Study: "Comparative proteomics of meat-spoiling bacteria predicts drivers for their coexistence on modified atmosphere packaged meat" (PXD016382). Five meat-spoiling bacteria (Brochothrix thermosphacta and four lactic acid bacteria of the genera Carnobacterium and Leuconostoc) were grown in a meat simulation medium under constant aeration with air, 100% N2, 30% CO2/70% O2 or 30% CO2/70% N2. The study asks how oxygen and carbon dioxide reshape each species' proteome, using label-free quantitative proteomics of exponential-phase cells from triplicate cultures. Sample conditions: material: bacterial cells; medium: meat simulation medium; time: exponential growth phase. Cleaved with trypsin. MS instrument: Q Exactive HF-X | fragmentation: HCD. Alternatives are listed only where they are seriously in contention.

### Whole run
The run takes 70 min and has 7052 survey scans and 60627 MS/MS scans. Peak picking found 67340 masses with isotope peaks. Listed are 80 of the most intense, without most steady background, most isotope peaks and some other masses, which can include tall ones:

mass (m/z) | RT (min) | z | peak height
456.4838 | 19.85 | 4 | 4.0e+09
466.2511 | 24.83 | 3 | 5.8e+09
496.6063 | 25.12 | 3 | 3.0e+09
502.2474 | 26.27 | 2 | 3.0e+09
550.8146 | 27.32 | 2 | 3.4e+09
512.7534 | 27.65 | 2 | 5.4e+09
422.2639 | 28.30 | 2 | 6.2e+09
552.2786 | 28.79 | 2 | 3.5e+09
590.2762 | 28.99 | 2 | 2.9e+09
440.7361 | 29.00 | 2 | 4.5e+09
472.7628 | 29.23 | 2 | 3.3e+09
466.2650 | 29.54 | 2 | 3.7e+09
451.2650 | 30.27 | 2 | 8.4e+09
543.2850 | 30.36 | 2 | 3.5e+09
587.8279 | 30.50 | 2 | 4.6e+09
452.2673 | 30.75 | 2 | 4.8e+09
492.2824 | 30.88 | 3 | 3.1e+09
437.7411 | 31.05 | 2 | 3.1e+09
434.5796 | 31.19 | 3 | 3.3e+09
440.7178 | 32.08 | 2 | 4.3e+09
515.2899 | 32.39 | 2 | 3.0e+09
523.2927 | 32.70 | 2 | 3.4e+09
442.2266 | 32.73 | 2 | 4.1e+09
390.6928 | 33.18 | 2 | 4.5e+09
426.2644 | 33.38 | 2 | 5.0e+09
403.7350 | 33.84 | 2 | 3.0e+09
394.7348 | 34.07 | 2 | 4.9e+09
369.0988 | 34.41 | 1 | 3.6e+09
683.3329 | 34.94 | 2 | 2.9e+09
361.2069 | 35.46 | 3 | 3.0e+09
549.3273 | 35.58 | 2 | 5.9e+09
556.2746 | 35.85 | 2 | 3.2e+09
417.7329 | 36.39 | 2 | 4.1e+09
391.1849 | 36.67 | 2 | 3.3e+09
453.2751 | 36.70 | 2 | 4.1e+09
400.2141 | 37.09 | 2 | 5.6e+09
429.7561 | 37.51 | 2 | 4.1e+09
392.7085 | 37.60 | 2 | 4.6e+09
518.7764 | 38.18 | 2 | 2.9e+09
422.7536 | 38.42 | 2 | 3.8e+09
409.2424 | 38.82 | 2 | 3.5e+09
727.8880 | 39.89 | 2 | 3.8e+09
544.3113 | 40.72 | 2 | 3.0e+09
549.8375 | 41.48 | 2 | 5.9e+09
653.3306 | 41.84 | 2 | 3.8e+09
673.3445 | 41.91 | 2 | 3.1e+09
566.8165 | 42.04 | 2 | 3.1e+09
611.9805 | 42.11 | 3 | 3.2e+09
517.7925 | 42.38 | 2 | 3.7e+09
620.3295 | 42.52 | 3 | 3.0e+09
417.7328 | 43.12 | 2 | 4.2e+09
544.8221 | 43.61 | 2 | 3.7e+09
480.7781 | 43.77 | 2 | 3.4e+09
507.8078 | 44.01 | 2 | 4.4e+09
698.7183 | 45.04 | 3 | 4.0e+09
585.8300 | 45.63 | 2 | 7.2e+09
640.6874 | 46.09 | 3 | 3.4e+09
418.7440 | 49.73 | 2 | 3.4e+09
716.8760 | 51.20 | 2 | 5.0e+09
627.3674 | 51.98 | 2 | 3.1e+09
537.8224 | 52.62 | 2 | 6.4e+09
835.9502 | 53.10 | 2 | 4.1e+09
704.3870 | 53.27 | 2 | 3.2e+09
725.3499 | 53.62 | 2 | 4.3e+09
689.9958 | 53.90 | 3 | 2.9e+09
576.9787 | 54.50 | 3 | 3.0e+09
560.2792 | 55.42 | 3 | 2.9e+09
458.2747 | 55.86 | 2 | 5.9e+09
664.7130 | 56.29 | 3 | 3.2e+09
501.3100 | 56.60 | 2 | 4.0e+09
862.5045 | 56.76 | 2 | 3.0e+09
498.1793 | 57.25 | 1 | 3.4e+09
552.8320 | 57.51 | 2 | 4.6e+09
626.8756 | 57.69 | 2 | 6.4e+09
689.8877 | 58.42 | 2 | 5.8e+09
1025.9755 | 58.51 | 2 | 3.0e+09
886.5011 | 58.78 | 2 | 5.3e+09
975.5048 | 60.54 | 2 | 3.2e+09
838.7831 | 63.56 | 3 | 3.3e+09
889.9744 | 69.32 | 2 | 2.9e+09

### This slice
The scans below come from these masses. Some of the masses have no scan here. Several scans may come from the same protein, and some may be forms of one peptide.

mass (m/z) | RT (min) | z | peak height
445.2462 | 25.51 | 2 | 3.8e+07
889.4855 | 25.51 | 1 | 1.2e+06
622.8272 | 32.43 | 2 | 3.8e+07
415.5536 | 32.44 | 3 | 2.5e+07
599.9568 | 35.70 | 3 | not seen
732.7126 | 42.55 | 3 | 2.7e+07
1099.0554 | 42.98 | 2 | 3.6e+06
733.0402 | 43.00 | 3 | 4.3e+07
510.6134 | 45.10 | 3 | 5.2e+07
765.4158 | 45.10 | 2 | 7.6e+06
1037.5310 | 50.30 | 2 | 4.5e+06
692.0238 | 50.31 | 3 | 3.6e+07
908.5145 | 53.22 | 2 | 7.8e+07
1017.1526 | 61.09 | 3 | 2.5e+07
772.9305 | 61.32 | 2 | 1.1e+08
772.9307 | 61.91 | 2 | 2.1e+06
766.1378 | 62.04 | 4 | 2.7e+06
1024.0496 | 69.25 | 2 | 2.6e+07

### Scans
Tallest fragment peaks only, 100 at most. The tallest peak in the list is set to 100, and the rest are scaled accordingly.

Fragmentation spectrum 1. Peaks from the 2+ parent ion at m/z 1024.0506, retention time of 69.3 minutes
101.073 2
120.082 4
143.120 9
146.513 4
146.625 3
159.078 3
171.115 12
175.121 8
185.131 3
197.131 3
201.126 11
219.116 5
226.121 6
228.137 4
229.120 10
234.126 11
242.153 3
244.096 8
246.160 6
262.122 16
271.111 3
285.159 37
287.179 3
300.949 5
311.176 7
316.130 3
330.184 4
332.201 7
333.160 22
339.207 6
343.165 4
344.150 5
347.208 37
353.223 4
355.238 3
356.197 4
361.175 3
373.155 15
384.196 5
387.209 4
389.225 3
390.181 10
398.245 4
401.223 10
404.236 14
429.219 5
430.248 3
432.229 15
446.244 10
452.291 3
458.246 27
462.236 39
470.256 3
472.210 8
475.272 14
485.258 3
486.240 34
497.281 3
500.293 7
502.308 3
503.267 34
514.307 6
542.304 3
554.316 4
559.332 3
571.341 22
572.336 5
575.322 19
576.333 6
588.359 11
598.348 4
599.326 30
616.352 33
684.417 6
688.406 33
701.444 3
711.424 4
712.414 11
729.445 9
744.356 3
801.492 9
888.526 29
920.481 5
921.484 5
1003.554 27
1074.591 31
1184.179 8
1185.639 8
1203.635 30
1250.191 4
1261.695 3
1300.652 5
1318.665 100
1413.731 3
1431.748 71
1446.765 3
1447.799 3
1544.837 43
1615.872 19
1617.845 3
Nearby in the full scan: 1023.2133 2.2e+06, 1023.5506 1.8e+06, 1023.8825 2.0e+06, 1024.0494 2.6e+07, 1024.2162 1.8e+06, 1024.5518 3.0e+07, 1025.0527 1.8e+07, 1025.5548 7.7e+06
Potential peptides: {"GLNFALIDEADSILIDTAR": 0.99}
Fragment ions: 175.121 (y1), 246.160 (y2), 347.208 (y3), 462.236 (y4), 575.322 (y5), 688.406 (y6), 801.492 (y7), 888.526 (y8), 1003.554 (y9), 1074.591 (y10), 1203.635 (y11), 1318.665 (y12), 1431.748 (y13), 1544.837 (y14), 1615.872 (y15), 171.115 (b2), 285.159 (b3), 432.229 (b4), 503.267 (b5), 616.352 (b6), 330.184 (y3-17), 1300.652 (y12-18), 1413.731 (y13-18), 485.258 (b5-18), 486.240 (b5-17), 598.348 (b6-18), 599.326 (b6-17), 711.424 (b7-18), 712.414 (b7-17), 143.120 (a2), 404.236 (a4), 475.272 (a5), 588.359 (a6), 185.131 (AL internal), 201.126 (SI internal), 219.116 (FA internal), 228.137 (LN internal), 229.120 (ID internal), 234.126 (NF-28 internal), 262.122 (NF internal), 332.201 (FAL internal), 333.160 (NFA internal), 446.244 (LNFA internal), 120.082 (imm F)

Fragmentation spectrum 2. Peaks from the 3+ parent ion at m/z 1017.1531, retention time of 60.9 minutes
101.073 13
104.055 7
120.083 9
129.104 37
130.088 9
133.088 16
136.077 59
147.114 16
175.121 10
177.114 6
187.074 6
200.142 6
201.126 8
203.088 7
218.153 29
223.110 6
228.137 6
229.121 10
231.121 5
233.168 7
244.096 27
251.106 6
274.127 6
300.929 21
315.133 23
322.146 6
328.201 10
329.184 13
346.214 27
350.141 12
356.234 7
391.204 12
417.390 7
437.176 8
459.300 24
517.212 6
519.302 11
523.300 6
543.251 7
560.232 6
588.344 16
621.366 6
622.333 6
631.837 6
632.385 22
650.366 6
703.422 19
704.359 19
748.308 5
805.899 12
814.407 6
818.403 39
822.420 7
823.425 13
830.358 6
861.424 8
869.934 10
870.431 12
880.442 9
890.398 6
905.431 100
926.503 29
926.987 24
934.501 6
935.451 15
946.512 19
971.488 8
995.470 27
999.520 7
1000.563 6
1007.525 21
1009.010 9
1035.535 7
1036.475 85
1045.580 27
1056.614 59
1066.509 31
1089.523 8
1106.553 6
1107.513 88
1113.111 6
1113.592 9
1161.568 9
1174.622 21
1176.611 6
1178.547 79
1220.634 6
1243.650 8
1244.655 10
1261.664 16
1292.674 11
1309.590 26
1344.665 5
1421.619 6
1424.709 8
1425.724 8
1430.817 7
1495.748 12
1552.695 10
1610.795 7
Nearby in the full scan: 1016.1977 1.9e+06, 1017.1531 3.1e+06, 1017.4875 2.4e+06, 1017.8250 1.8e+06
Potential peptides: no peptide assigned

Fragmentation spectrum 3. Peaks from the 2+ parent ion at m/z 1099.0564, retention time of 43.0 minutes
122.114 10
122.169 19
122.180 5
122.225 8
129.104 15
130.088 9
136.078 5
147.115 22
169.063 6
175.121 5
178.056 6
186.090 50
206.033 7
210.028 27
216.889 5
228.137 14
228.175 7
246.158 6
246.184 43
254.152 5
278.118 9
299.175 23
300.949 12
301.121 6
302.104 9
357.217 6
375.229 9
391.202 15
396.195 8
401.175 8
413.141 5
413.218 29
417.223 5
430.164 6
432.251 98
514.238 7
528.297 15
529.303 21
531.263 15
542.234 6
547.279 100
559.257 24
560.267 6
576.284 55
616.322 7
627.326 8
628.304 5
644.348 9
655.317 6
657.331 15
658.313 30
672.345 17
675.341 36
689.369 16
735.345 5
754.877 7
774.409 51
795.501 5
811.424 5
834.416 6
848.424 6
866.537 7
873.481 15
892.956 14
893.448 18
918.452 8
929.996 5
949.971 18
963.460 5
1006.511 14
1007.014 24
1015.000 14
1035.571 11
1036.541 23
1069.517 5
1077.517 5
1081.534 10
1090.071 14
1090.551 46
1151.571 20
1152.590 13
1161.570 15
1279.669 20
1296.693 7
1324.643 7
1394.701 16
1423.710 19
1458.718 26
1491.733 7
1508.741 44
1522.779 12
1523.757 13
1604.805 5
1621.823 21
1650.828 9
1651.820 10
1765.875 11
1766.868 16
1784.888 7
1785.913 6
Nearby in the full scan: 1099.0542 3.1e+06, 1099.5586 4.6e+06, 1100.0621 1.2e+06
Potential peptides: {"ANLNYINDKDYVVQN[Deamidated]GEVK": 0.99}
Fragment ions: 147.115 (y1), 246.184 (y2), 375.229 (y3), 432.251 (y4), 547.279 (y5), 675.341 (y6), 774.409 (y7), 873.481 (y8), 1036.541 (y9), 1151.571 (y10), 1279.669 (y11), 1394.701 (y12), 1508.741 (y13), 754.877 (y13^2), 1621.823 (y14), 811.424 (y14^2), 1784.888 (y15), 892.956 (y15^2), 949.971 (y16^2), 1006.511 (y17^2), 186.090 (b2), 299.175 (b3), 413.218 (b4), 576.284 (b5), 689.369 (b6), 918.452 (b8), 1161.570 (b10), 1324.643 (b11), 1423.710 (b12), 1522.779 (b13), 1650.828 (b14), 1765.875 (b15), 129.104 (y1-18), 130.088 (y1-17), 228.175 (y2-18), 357.217 (y3-18), 657.331 (y6-18), 658.313 (y6-17), 1604.805 (y14-17), 1766.868 (y15-18), 169.063 (b2-17), 396.195 (b4-17), 559.257 (b5-17), 672.345 (b6-17), 1090.551 (prec-17^2), 228.137 (NL internal), 278.118 (NY internal), 302.104 (N[Deamidated]GE internal), 391.202 (LNY internal), 401.175 (N[Deamidated]GEV internal), 430.164 (QN[Deamidated]GE internal), 136.078 (imm Y), 1007.014 (y17^2 isotope), 1651.820 (b14 isotope)

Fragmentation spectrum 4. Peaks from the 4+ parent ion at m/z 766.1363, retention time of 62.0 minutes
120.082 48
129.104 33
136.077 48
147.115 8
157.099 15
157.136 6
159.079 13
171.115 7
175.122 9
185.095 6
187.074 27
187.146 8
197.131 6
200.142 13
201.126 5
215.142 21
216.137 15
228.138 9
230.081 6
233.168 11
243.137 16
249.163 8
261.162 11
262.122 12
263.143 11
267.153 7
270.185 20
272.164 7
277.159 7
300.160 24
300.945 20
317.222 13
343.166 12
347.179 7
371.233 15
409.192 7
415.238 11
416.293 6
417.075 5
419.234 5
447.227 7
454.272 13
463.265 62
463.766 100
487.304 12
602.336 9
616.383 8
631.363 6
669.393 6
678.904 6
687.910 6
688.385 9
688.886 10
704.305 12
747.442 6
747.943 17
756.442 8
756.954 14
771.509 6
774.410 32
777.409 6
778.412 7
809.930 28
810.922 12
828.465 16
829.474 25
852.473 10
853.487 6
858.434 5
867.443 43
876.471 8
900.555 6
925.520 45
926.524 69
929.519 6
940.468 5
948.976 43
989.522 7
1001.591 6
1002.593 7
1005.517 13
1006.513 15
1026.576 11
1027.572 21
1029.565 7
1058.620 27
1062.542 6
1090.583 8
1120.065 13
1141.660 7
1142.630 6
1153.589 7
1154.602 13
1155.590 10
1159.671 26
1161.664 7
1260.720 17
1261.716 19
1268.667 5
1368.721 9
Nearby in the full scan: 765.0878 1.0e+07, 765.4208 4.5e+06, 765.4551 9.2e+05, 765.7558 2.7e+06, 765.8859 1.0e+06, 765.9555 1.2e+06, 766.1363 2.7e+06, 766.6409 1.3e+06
Potential peptides: {"GEIFFNLDNLYDAGDTALTHHIDQALR as its M+2 isotope": 0.75, "GEIFFN[Deamidated]LDNLYDAGDTALTHHIDQALR as its M+1 isotope": 0.25}
A deamidated peptide is hard to tell from a heavier isotope of the unmodified one.
Fragment ions (first sequence): 175.122 (y1), 487.304 (y4), 602.336 (y5), 852.473 (y7), 1090.583 (y9), 688.385 (y12^2), 774.410 (y14^2), 809.930 (y15^2), 867.443 (y16^2), 948.976 (y17^2), 1005.517 (y18^2), 1062.542 (y19^2), 1120.065 (y20^2), 187.074 (b2), 300.160 (b3), 447.227 (b4), 858.434 (y16-18^2), 940.468 (y17-17^2), 159.079 (a2), 272.164 (a3), 419.234 (a4), 343.166 (NLD internal), 409.192 (FFN internal), 120.082 (imm F), 136.077 (imm Y), 688.886 (y12^2 isotope)

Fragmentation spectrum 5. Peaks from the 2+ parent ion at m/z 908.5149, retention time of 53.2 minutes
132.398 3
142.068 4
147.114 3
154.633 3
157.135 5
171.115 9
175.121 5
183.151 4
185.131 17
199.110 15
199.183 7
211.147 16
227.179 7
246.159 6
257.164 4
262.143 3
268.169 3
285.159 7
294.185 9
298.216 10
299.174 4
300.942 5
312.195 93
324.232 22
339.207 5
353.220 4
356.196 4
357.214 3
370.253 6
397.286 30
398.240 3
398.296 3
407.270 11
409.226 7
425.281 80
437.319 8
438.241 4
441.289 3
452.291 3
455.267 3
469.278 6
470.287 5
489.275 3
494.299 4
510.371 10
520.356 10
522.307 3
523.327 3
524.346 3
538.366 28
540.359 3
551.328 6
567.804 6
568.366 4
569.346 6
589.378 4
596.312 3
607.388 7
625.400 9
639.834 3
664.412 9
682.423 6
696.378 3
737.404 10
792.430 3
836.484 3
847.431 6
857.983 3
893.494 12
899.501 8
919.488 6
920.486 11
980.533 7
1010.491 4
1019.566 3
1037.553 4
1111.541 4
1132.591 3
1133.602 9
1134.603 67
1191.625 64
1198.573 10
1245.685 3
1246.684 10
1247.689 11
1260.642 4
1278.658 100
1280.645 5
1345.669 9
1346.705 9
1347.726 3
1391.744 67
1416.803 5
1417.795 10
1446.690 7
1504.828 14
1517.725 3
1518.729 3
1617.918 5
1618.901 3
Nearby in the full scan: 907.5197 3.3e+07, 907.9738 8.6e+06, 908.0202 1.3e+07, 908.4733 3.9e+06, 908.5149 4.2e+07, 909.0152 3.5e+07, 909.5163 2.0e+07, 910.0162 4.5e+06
Potential peptides: {"TPLIISGPGSGVSQLYAR": 0.99}
Fragment ions: 175.121 (y1), 246.159 (y2), 409.226 (y3), 522.307 (y4), 737.404 (y6), 893.494 (y8), 1037.553 (y10), 1134.603 (y11), 567.804 (y11^2), 1191.625 (y12), 596.312 (y12^2), 1278.658 (y13), 639.834 (y13^2), 1391.744 (y14), 696.378 (y14^2), 1504.828 (y15), 1617.918 (y16), 857.983 (y17^2), 199.110 (b2), 312.195 (b3), 425.281 (b4), 538.366 (b5), 625.400 (b6), 682.423 (b7), 1260.642 (y13-18), 294.185 (b3-18), 407.270 (b4-18), 520.356 (b5-18), 607.388 (b6-18), 664.412 (b7-18), 171.115 (a2), 397.286 (a4), 510.371 (a5), 899.501 (prec-18^2), 183.151 (PL-28 internal), 199.183 (LI-28 internal), 211.147 (PL internal), 227.179 (LI internal), 324.232 (PLI internal), 437.319 (PLII internal)
Probable co-eluting peptide: IALATFSTYTQEQVDK [z=2] - 147.114 (y1), 185.131 (b2), 262.143 (y2), 298.216 (b3), 489.275 (y4), 847.431 (y7), 1010.491 (y8), 1111.541 (y9), 1198.573 (y10), 1446.690 (y12), 1517.725 (y13)

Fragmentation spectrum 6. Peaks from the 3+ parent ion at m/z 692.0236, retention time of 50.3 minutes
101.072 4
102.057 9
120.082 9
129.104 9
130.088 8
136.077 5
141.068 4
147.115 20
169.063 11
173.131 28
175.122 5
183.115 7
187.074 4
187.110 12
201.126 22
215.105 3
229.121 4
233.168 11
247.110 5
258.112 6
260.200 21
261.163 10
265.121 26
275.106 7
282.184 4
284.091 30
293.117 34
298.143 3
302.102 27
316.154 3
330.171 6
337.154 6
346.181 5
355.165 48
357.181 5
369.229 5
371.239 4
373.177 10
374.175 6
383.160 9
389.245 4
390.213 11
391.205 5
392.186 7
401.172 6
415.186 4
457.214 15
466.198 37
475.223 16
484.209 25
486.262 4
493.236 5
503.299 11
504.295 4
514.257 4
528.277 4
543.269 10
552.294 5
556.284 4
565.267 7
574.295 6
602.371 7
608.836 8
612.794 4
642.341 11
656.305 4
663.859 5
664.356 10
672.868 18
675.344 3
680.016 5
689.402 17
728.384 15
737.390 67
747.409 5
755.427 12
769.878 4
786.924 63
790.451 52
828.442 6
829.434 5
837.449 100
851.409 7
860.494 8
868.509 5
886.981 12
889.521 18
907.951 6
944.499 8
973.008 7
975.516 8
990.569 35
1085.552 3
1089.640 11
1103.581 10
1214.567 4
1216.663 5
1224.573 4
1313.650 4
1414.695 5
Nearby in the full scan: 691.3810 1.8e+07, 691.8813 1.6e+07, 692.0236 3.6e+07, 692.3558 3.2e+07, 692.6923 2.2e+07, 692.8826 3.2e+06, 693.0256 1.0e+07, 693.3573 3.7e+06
Potential peptides: {"EGDVTIEQLQDLSRDDIK": 0.90}
Fragment ions: 147.115 (y1), 260.200 (y2), 786.924 (y13^2), 837.449 (y14^2), 886.981 (y15^2), 944.499 (y16^2), 973.008 (y17^2), 187.074 (b2), 302.102 (b3), 401.172 (b4), 129.104 (y1-18), 130.088 (y1-17), 828.442 (y14-18^2), 169.063 (b2-18), 284.091 (b3-18), 383.160 (b4-18), 484.209 (b5-18), 102.057 (a1), 373.177 (a4), 298.143 (DVT-18 internal), 316.154 (DVT internal), 357.181 (LQD internal), 101.072 (imm Q)

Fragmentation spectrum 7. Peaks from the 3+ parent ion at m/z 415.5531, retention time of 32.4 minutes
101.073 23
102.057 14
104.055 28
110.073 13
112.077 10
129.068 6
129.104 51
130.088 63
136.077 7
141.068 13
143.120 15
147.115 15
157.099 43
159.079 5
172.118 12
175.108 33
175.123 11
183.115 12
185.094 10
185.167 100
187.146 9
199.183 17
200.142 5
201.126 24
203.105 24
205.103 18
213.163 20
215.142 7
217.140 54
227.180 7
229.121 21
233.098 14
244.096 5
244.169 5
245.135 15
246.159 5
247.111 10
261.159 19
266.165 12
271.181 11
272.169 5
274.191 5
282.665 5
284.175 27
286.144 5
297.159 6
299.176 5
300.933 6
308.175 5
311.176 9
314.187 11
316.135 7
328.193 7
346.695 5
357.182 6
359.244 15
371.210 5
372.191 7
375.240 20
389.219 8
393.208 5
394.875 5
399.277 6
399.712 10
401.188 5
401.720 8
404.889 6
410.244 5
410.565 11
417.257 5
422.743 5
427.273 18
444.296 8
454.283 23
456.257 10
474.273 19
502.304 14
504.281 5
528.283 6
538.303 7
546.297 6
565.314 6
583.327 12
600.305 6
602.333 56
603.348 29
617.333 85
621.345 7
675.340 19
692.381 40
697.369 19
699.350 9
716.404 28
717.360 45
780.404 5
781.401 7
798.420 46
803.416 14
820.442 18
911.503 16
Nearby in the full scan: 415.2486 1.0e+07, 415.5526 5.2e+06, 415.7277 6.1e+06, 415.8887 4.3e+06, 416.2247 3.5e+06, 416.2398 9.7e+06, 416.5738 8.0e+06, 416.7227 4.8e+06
Potential peptides: {"TTMLTNEGIHK": 0.99}
Fragment ions: 147.115 (y1), 284.175 (y2), 454.283 (y4), 583.327 (y5), 697.369 (y6), 798.420 (y7), 399.712 (y7^2), 911.503 (y8), 456.257 (y8^2), 203.105 (b2), 129.104 (y1-18), 130.088 (y1-17), 266.165 (y2-18), 565.314 (y5-18), 780.404 (y7-18), 781.401 (y7-17), 185.094 (b2-18), 316.135 (b3-18), 175.108 (a2), 308.175 (GIH internal), 102.057 (imm E), 104.055 (imm M), 110.073 (imm H)

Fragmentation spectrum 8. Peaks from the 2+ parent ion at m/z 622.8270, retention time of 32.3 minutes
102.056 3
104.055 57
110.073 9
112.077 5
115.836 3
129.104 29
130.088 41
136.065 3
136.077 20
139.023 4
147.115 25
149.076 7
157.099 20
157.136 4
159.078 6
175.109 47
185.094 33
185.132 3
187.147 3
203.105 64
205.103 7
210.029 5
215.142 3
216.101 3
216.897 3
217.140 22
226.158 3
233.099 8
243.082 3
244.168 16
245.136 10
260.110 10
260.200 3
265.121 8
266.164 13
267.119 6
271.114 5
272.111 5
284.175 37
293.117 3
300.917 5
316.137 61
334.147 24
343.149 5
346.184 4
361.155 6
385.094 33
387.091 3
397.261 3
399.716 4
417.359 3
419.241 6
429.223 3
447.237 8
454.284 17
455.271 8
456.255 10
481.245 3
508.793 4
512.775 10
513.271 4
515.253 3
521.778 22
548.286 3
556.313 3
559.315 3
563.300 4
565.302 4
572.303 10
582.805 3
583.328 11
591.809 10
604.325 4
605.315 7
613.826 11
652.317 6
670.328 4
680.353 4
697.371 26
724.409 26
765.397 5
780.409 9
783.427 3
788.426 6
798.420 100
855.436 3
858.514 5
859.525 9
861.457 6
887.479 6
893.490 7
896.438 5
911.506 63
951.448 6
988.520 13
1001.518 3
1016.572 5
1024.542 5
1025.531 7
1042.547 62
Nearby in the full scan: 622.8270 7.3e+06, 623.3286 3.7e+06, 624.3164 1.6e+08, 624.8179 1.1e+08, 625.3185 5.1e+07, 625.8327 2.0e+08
The same neutral mass as scan 7, in a different charge state and at about the same time. The peaks in common include that scan's y2, y4, y5, y6, y7, y7^2, y8 and y8^2.
Potential peptides: {"TTMLTNEGIHK": 0.99}
Fragment ions: 147.115 (y1), 284.175 (y2), 397.261 (y3), 454.284 (y4), 583.328 (y5), 697.371 (y6), 798.420 (y7), 399.716 (y7^2), 911.506 (y8), 456.255 (y8^2), 1042.547 (y9), 521.778 (y9^2), 572.303 (y10^2), 203.105 (b2), 334.147 (b3), 447.237 (b4), 548.286 (b5), 129.104 (y1-18), 130.088 (y1-17), 266.164 (y2-18), 780.409 (y7-18), 893.490 (y8-18), 1024.542 (y9-18), 1025.531 (y9-17), 512.775 (y9-18^2), 563.300 (y10-18^2), 185.094 (b2-18), 316.137 (b3-18), 429.223 (b4-18), 175.109 (a2), 419.241 (a4), 613.826 (prec-18^2), 187.147 (LT-28 internal), 205.103 (TM-28 internal), 215.142 (LT internal), 216.101 (TN internal), 217.140 (ML-28 internal), 233.099 (TM internal), 245.136 (ML internal), 346.184 (TML internal), 102.056 (imm E), 104.055 (imm M), 110.073 (imm H)

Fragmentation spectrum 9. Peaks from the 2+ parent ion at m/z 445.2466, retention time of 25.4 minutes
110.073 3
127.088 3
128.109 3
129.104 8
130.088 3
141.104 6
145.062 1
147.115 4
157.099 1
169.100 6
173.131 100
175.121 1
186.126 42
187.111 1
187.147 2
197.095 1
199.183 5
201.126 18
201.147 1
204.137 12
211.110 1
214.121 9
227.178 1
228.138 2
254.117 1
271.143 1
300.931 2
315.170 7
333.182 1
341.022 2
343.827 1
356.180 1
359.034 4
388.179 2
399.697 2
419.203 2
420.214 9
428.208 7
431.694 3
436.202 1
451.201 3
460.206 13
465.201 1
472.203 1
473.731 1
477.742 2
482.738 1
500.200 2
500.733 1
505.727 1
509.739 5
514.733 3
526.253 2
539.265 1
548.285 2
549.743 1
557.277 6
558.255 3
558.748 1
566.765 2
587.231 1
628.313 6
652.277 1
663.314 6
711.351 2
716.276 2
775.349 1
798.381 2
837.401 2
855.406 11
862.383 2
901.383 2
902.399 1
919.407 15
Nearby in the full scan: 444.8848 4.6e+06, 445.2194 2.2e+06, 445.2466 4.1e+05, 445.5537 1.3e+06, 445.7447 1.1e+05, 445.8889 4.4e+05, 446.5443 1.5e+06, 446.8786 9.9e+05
Potential peptides: {"LIDQSTGR": 0.90}
Fragment ions: 175.121 (y1), 548.285 (y5), 663.314 (y6), 227.178 (b2), 199.183 (a2)
Probable co-eluting peptide: SLNVGSM[Oxidation]AHSEGK [z=3] - 147.115 (y1), 201.126 (b2), 204.137 (y2), 315.170 (b3), 333.182 (y3), 420.214 (y4), 557.277 (y5), 628.313 (y6), 775.349 (y7), 862.383 (y8), 919.407 (y9)

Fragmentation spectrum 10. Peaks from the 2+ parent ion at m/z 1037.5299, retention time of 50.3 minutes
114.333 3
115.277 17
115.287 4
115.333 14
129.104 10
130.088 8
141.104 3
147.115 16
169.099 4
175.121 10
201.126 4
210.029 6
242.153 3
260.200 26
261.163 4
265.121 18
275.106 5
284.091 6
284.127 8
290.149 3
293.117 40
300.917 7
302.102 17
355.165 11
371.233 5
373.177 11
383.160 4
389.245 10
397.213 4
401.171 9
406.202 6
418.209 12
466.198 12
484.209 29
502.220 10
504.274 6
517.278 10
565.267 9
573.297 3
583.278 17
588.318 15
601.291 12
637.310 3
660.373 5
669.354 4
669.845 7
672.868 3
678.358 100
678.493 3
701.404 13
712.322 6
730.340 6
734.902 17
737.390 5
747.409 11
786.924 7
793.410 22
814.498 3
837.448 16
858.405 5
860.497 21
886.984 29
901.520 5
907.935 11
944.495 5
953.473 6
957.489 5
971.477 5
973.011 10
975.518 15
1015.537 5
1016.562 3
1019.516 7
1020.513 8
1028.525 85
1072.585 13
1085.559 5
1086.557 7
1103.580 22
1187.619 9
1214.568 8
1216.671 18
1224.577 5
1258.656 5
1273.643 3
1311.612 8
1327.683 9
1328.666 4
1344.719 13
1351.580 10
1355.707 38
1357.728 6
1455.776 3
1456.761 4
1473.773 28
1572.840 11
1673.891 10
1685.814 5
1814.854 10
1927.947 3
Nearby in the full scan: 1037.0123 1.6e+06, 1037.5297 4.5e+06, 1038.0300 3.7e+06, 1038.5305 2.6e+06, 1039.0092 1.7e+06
Same neutral mass as scan 6, in a different charge state and at about the same time. Shared peaks include scan 6's b4, y1, y2, y13^2, y14^2, y15^2, y16^2 and y17^2.
Potential peptides: {"EGDVTIEQLQDLSRDDIK": 0.85, "none of these": 0.15}
Fragment ions: 147.115 (y1), 260.200 (y2), 1572.840 (y13), 786.924 (y13^2), 1673.891 (y14), 837.448 (y14^2), 886.984 (y15^2), 944.495 (y16^2), 973.011 (y17^2), 302.102 (b3), 401.171 (b4), 502.220 (b5), 1814.854 (b16), 907.935 (b16^2), 1927.947 (b17), 129.104 (y1-18), 130.088 (y1-17), 284.091 (b3-18), 383.160 (b4-18), 484.209 (b5-18), 373.177 (a4), 1028.525 (prec-18^2)

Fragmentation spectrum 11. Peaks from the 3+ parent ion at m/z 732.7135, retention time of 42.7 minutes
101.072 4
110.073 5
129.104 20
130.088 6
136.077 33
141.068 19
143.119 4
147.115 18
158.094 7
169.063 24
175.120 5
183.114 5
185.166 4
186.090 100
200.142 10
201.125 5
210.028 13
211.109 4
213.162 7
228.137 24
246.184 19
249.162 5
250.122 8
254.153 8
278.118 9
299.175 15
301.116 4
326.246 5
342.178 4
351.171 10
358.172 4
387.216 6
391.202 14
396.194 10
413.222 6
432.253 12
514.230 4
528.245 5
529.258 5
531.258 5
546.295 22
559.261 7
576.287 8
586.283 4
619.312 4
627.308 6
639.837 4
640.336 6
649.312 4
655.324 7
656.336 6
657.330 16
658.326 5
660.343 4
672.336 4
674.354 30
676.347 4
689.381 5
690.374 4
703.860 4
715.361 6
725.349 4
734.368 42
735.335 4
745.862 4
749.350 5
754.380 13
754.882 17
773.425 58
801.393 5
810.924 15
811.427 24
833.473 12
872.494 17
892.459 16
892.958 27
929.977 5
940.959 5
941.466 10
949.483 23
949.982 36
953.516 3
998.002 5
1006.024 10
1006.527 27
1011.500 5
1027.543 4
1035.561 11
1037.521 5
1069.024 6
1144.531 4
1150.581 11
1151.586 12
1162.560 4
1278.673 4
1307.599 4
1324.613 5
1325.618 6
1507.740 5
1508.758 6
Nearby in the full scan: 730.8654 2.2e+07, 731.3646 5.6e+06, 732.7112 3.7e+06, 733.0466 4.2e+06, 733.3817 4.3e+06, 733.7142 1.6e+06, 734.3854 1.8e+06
Compared with scan 3, this peptide measures about 0.98 Da lighter. Recurring here: that scan's b2, b3, b4, b5, y1, y2 and y4. Shifted by that mass: that scan's y5 to 546.295, y6 to 674.354, y7 to 773.425, y8 to 872.494, y9 to 1035.561.
Potential peptides: {"ANLNYINDKDYVVQNGEVK": 0.99}
Fragment ions: 147.115 (y1), 246.184 (y2), 432.253 (y4), 546.295 (y5), 674.354 (y6), 773.425 (y7), 387.216 (y7^2), 872.494 (y8), 1035.561 (y9), 1150.581 (y10), 754.380 (y13^2), 810.924 (y14^2), 892.459 (y15^2), 949.483 (y16^2), 1006.024 (y17^2), 186.090 (b2), 299.175 (b3), 413.222 (b4), 576.287 (b5), 129.104 (y1-18), 130.088 (y1-17), 657.330 (y6-17), 745.862 (y13-17^2), 940.959 (y16-17^2), 169.063 (b2-17), 396.194 (b4-17), 559.261 (b5-17), 1144.531 (b10-17), 1307.599 (b11-17), 158.094 (a2), 200.142 (NL-28 internal), 228.137 (NL internal), 250.122 (NY-28 internal), 278.118 (NY internal), 301.116 (NGE internal), 342.178 (NLN internal), 391.202 (LNY internal), 101.072 (imm Q), 136.077 (imm Y), 754.882 (y13^2 isotope), 811.427 (y14^2 isotope), 892.958 (y15^2 isotope), 941.466 (y16-17^2 isotope), 949.982 (y16^2 isotope), 1151.586 (y10 isotope)

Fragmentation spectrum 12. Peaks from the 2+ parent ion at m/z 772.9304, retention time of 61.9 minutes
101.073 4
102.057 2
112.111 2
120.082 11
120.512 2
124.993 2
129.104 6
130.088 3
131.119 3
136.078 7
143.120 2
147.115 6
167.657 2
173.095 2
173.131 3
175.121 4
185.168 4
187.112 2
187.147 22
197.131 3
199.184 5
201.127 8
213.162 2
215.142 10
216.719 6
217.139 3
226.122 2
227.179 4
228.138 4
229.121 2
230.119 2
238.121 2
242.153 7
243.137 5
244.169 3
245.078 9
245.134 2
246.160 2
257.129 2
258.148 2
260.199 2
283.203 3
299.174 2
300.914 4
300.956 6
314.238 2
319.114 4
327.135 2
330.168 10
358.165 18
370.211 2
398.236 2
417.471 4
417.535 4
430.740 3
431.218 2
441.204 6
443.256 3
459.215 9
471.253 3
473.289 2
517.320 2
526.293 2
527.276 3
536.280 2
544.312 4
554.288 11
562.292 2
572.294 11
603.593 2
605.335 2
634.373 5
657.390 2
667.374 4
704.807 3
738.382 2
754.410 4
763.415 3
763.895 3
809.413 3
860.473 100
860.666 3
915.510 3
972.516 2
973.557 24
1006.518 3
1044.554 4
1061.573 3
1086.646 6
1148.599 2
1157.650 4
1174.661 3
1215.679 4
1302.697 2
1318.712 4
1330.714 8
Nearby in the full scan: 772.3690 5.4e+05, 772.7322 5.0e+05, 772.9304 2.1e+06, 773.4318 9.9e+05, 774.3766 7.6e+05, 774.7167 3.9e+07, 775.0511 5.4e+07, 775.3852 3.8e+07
Potential peptides: {"TLDELLPEAFAVAR": 0.99}
Fragment ions: 175.121 (y1), 246.160 (y2), 634.373 (y6), 763.415 (y7), 860.473 (y8), 430.740 (y8^2), 973.557 (y9), 1086.646 (y10), 1215.679 (y11), 1330.714 (y12), 215.142 (b2), 330.168 (b3), 459.215 (b4), 572.294 (b5), 197.131 (b2-18), 441.204 (b4-18), 554.288 (b5-18), 667.374 (b6-18), 187.147 (a2), 431.218 (a4), 199.184 (LL-28 internal), 201.127 (LD-28 internal), 227.179 (LL internal), 229.121 (LD internal), 242.153 (AVA internal), 243.137 (EL internal), 245.078 (DE internal), 358.165 (LDE internal), 471.253 (LDEL internal), 102.057 (imm E), 120.082 (imm F)

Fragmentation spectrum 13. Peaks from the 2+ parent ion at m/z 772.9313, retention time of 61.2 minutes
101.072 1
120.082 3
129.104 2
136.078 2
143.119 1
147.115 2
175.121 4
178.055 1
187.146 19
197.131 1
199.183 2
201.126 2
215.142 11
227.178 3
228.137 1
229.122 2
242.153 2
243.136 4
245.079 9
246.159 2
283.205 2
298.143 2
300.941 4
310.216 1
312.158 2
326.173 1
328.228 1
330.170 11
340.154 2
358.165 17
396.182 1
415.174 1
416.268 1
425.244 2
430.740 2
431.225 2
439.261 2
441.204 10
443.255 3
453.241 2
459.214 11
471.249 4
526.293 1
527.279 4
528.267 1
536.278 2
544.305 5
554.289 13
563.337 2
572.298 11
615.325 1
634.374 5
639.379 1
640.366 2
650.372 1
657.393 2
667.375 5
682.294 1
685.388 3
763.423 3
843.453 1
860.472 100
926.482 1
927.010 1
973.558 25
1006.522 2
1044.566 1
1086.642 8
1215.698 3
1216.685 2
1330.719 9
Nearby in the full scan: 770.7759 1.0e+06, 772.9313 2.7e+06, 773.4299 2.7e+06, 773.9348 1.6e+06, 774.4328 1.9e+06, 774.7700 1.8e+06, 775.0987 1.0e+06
The same precursor as scan 12. Recurring here: scan 12's y6, y7, y8, y8^2, y9, y10, y11 and y12.
Potential peptides: {"TLDELLPEAFAVAR": 0.99}
Fragment ions: 175.121 (y1), 246.159 (y2), 416.268 (y4), 563.337 (y5), 634.374 (y6), 763.423 (y7), 860.472 (y8), 430.740 (y8^2), 973.558 (y9), 1086.642 (y10), 1215.698 (y11), 1330.719 (y12), 215.142 (b2), 330.170 (b3), 459.214 (b4), 572.298 (b5), 685.388 (b6), 843.453 (y8-17), 197.131 (b2-18), 312.158 (b3-18), 441.204 (b4-18), 554.289 (b5-18), 667.375 (b6-18), 187.146 (a2), 544.305 (a5), 657.393 (a6), 199.183 (LL-28 internal), 201.126 (LD-28 internal), 227.178 (LL internal), 229.122 (LD internal), 242.153 (AVA internal), 243.136 (EL internal), 245.079 (DE internal), 298.143 (PEA internal), 340.154 (LDE-18 internal), 358.165 (LDE internal), 471.249 (LDEL internal), 615.325 (PEAFAV internal), 120.082 (imm F)

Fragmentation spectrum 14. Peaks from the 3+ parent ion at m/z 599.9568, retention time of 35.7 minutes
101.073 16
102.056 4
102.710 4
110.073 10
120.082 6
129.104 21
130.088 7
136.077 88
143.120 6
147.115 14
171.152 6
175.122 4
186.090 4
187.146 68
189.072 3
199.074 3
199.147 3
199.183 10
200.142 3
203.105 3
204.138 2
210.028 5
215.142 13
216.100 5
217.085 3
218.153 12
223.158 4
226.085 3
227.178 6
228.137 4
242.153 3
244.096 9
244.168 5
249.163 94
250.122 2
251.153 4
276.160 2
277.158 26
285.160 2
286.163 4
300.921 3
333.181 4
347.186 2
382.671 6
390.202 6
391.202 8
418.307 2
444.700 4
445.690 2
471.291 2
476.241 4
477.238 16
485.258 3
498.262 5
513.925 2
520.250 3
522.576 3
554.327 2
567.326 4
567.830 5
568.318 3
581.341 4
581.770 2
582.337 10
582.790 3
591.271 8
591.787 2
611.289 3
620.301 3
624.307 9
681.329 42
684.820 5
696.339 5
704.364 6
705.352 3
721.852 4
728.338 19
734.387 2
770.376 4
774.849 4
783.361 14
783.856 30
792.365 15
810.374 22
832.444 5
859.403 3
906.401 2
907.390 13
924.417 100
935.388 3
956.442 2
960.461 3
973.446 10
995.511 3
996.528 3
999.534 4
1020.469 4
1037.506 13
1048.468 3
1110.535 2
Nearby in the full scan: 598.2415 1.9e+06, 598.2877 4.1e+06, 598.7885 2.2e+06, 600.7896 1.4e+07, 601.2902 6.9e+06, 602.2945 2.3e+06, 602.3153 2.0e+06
Potential peptides: {"TLQSEEDYKIDEEAK": 0.99}
Fragment ions: 147.115 (y1), 218.153 (y2), 476.241 (y4), 591.271 (y5), 704.364 (y6), 832.444 (y7), 995.511 (y8), 498.262 (y8^2), 1110.535 (y9), 620.301 (y10^2), 684.820 (y11^2), 728.338 (y12^2), 792.365 (y13^2), 215.142 (b2), 129.104 (y1-18), 130.088 (y1-17), 200.142 (y2-18), 611.289 (y10-18^2), 783.361 (y13-18^2), 783.856 (y13-17^2), 187.146 (a2), 101.073 (imm Q), 102.056 (imm E), 136.077 (imm Y)
Probable co-eluting peptide: YLNEGFSGGEK [z=2] - 276.160 (y2), 277.158 (b2), 333.181 (y3), 390.202 (y4), 391.202 (b3), 477.238 (y5), 520.250 (b4), 624.307 (y6), 681.329 (y7), 810.374 (y8), 924.417 (y9), 1037.506 (y10)

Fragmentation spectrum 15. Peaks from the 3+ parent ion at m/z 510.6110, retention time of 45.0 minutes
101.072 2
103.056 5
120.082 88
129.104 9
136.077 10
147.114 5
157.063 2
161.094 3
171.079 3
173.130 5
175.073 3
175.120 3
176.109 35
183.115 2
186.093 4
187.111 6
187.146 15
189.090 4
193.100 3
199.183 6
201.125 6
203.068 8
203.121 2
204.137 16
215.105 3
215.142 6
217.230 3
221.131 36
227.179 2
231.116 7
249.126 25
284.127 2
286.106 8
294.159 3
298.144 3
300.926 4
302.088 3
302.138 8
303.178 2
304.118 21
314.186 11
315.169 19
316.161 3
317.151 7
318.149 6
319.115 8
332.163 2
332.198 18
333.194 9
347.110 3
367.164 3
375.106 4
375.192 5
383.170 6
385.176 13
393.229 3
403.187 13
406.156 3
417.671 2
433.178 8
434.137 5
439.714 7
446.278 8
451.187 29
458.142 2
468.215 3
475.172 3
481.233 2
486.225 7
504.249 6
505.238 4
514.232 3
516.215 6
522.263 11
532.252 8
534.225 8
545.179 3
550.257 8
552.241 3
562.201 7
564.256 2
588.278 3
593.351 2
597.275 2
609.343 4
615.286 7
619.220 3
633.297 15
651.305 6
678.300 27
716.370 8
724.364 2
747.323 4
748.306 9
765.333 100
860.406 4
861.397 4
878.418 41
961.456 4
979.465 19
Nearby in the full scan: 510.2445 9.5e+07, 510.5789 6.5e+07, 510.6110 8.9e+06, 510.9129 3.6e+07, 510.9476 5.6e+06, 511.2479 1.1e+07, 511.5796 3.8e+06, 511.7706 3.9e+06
Potential peptides: {"GVHVVTVNDYLSAR": 0.90}
Fragment ions: 175.120 (y1), 333.194 (y3), 446.278 (y4), 609.343 (y5), 724.364 (y6), 294.159 (b3), 393.229 (b4), 593.351 (b6), 316.161 (y3-17), 129.104 (a2), 136.077 (imm Y)

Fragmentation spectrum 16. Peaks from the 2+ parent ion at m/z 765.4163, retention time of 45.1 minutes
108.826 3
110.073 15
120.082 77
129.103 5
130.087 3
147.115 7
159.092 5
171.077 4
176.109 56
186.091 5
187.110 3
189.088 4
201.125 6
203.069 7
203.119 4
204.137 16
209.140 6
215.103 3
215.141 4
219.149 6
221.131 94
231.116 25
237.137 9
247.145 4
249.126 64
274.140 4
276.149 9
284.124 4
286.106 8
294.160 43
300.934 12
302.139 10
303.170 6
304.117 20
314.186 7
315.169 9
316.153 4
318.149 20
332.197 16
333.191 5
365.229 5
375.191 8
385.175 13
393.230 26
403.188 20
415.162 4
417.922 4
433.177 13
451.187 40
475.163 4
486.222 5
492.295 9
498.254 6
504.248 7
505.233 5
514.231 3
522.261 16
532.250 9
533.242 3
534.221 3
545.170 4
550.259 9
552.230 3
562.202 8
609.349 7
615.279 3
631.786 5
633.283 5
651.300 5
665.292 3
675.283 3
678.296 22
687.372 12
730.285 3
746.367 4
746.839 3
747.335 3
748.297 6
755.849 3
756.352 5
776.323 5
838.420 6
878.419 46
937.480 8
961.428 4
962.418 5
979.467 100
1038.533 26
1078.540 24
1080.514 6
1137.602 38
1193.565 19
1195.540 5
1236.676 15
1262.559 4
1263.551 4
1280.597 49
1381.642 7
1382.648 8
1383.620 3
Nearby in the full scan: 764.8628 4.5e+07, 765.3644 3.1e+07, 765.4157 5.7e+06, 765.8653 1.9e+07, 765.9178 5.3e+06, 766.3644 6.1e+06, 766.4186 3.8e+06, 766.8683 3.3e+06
Same neutral mass as scan 15, at another charge and at about the same time. The peaks in common include that scan's b3, b4, y3 and y5.
Potential peptides: {"GVHVVTVNDYLSAR": 0.99}
Fragment ions: 333.191 (y3), 609.349 (y5), 838.420 (y7), 937.480 (y8), 1038.533 (y9), 1137.602 (y10), 1236.676 (y11), 687.372 (y12^2), 294.160 (b3), 393.230 (b4), 492.295 (b5), 276.149 (b3-18), 129.103 (a2), 110.073 (imm H)

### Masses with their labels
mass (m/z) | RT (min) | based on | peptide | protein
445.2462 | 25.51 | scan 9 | LIDQSTGR | secA
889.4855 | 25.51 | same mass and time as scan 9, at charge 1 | LIDQSTGR | secA
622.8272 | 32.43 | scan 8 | TTMLTNEGIHK | secA
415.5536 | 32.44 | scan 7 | TTMLTNEGIHK | secA
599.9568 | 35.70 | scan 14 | TLQSEEDYKIDEEAK | secA
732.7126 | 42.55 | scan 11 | ANLNYINDKDYVVQNGEVK | secA
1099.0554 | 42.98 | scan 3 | ANLNYINDKDYVVQN[Deamidated]GEVK | secA
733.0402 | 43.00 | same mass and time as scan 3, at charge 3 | ANLNYINDKDYVVQN[Deamidated]GEVK | secA
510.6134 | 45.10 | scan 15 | GVHVVTVNDYLSAR | secA
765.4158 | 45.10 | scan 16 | GVHVVTVNDYLSAR | secA
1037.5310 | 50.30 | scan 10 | EGDVTIEQLQDLSRDDIK | a variant or close relative of secA
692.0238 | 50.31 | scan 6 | EGDVTIEQLQDLSRDDIK | a variant or close relative of secA
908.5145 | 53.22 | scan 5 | TPLIISGPGSGVSQLYAR | secA
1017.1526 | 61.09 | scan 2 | no label | -
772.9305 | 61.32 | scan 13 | TLDELLPEAFAVAR | secA
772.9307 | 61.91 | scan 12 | TLDELLPEAFAVAR | secA
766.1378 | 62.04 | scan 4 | GEIFFNLDNLYDAGDTALTHHIDQALR as its M+2 isotope (uncertain) | secA
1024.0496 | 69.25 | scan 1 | GLNFALIDEADSILIDTAR | secA

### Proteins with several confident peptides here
- Scans 1, 3, 4, 5, 6, 7, 8, 9, 10, 11, 12, 13, 14, 15 and 16: 10 peptides of Protein translocase subunit SecA (secA, A0AB35G0V7) or of its close relatives.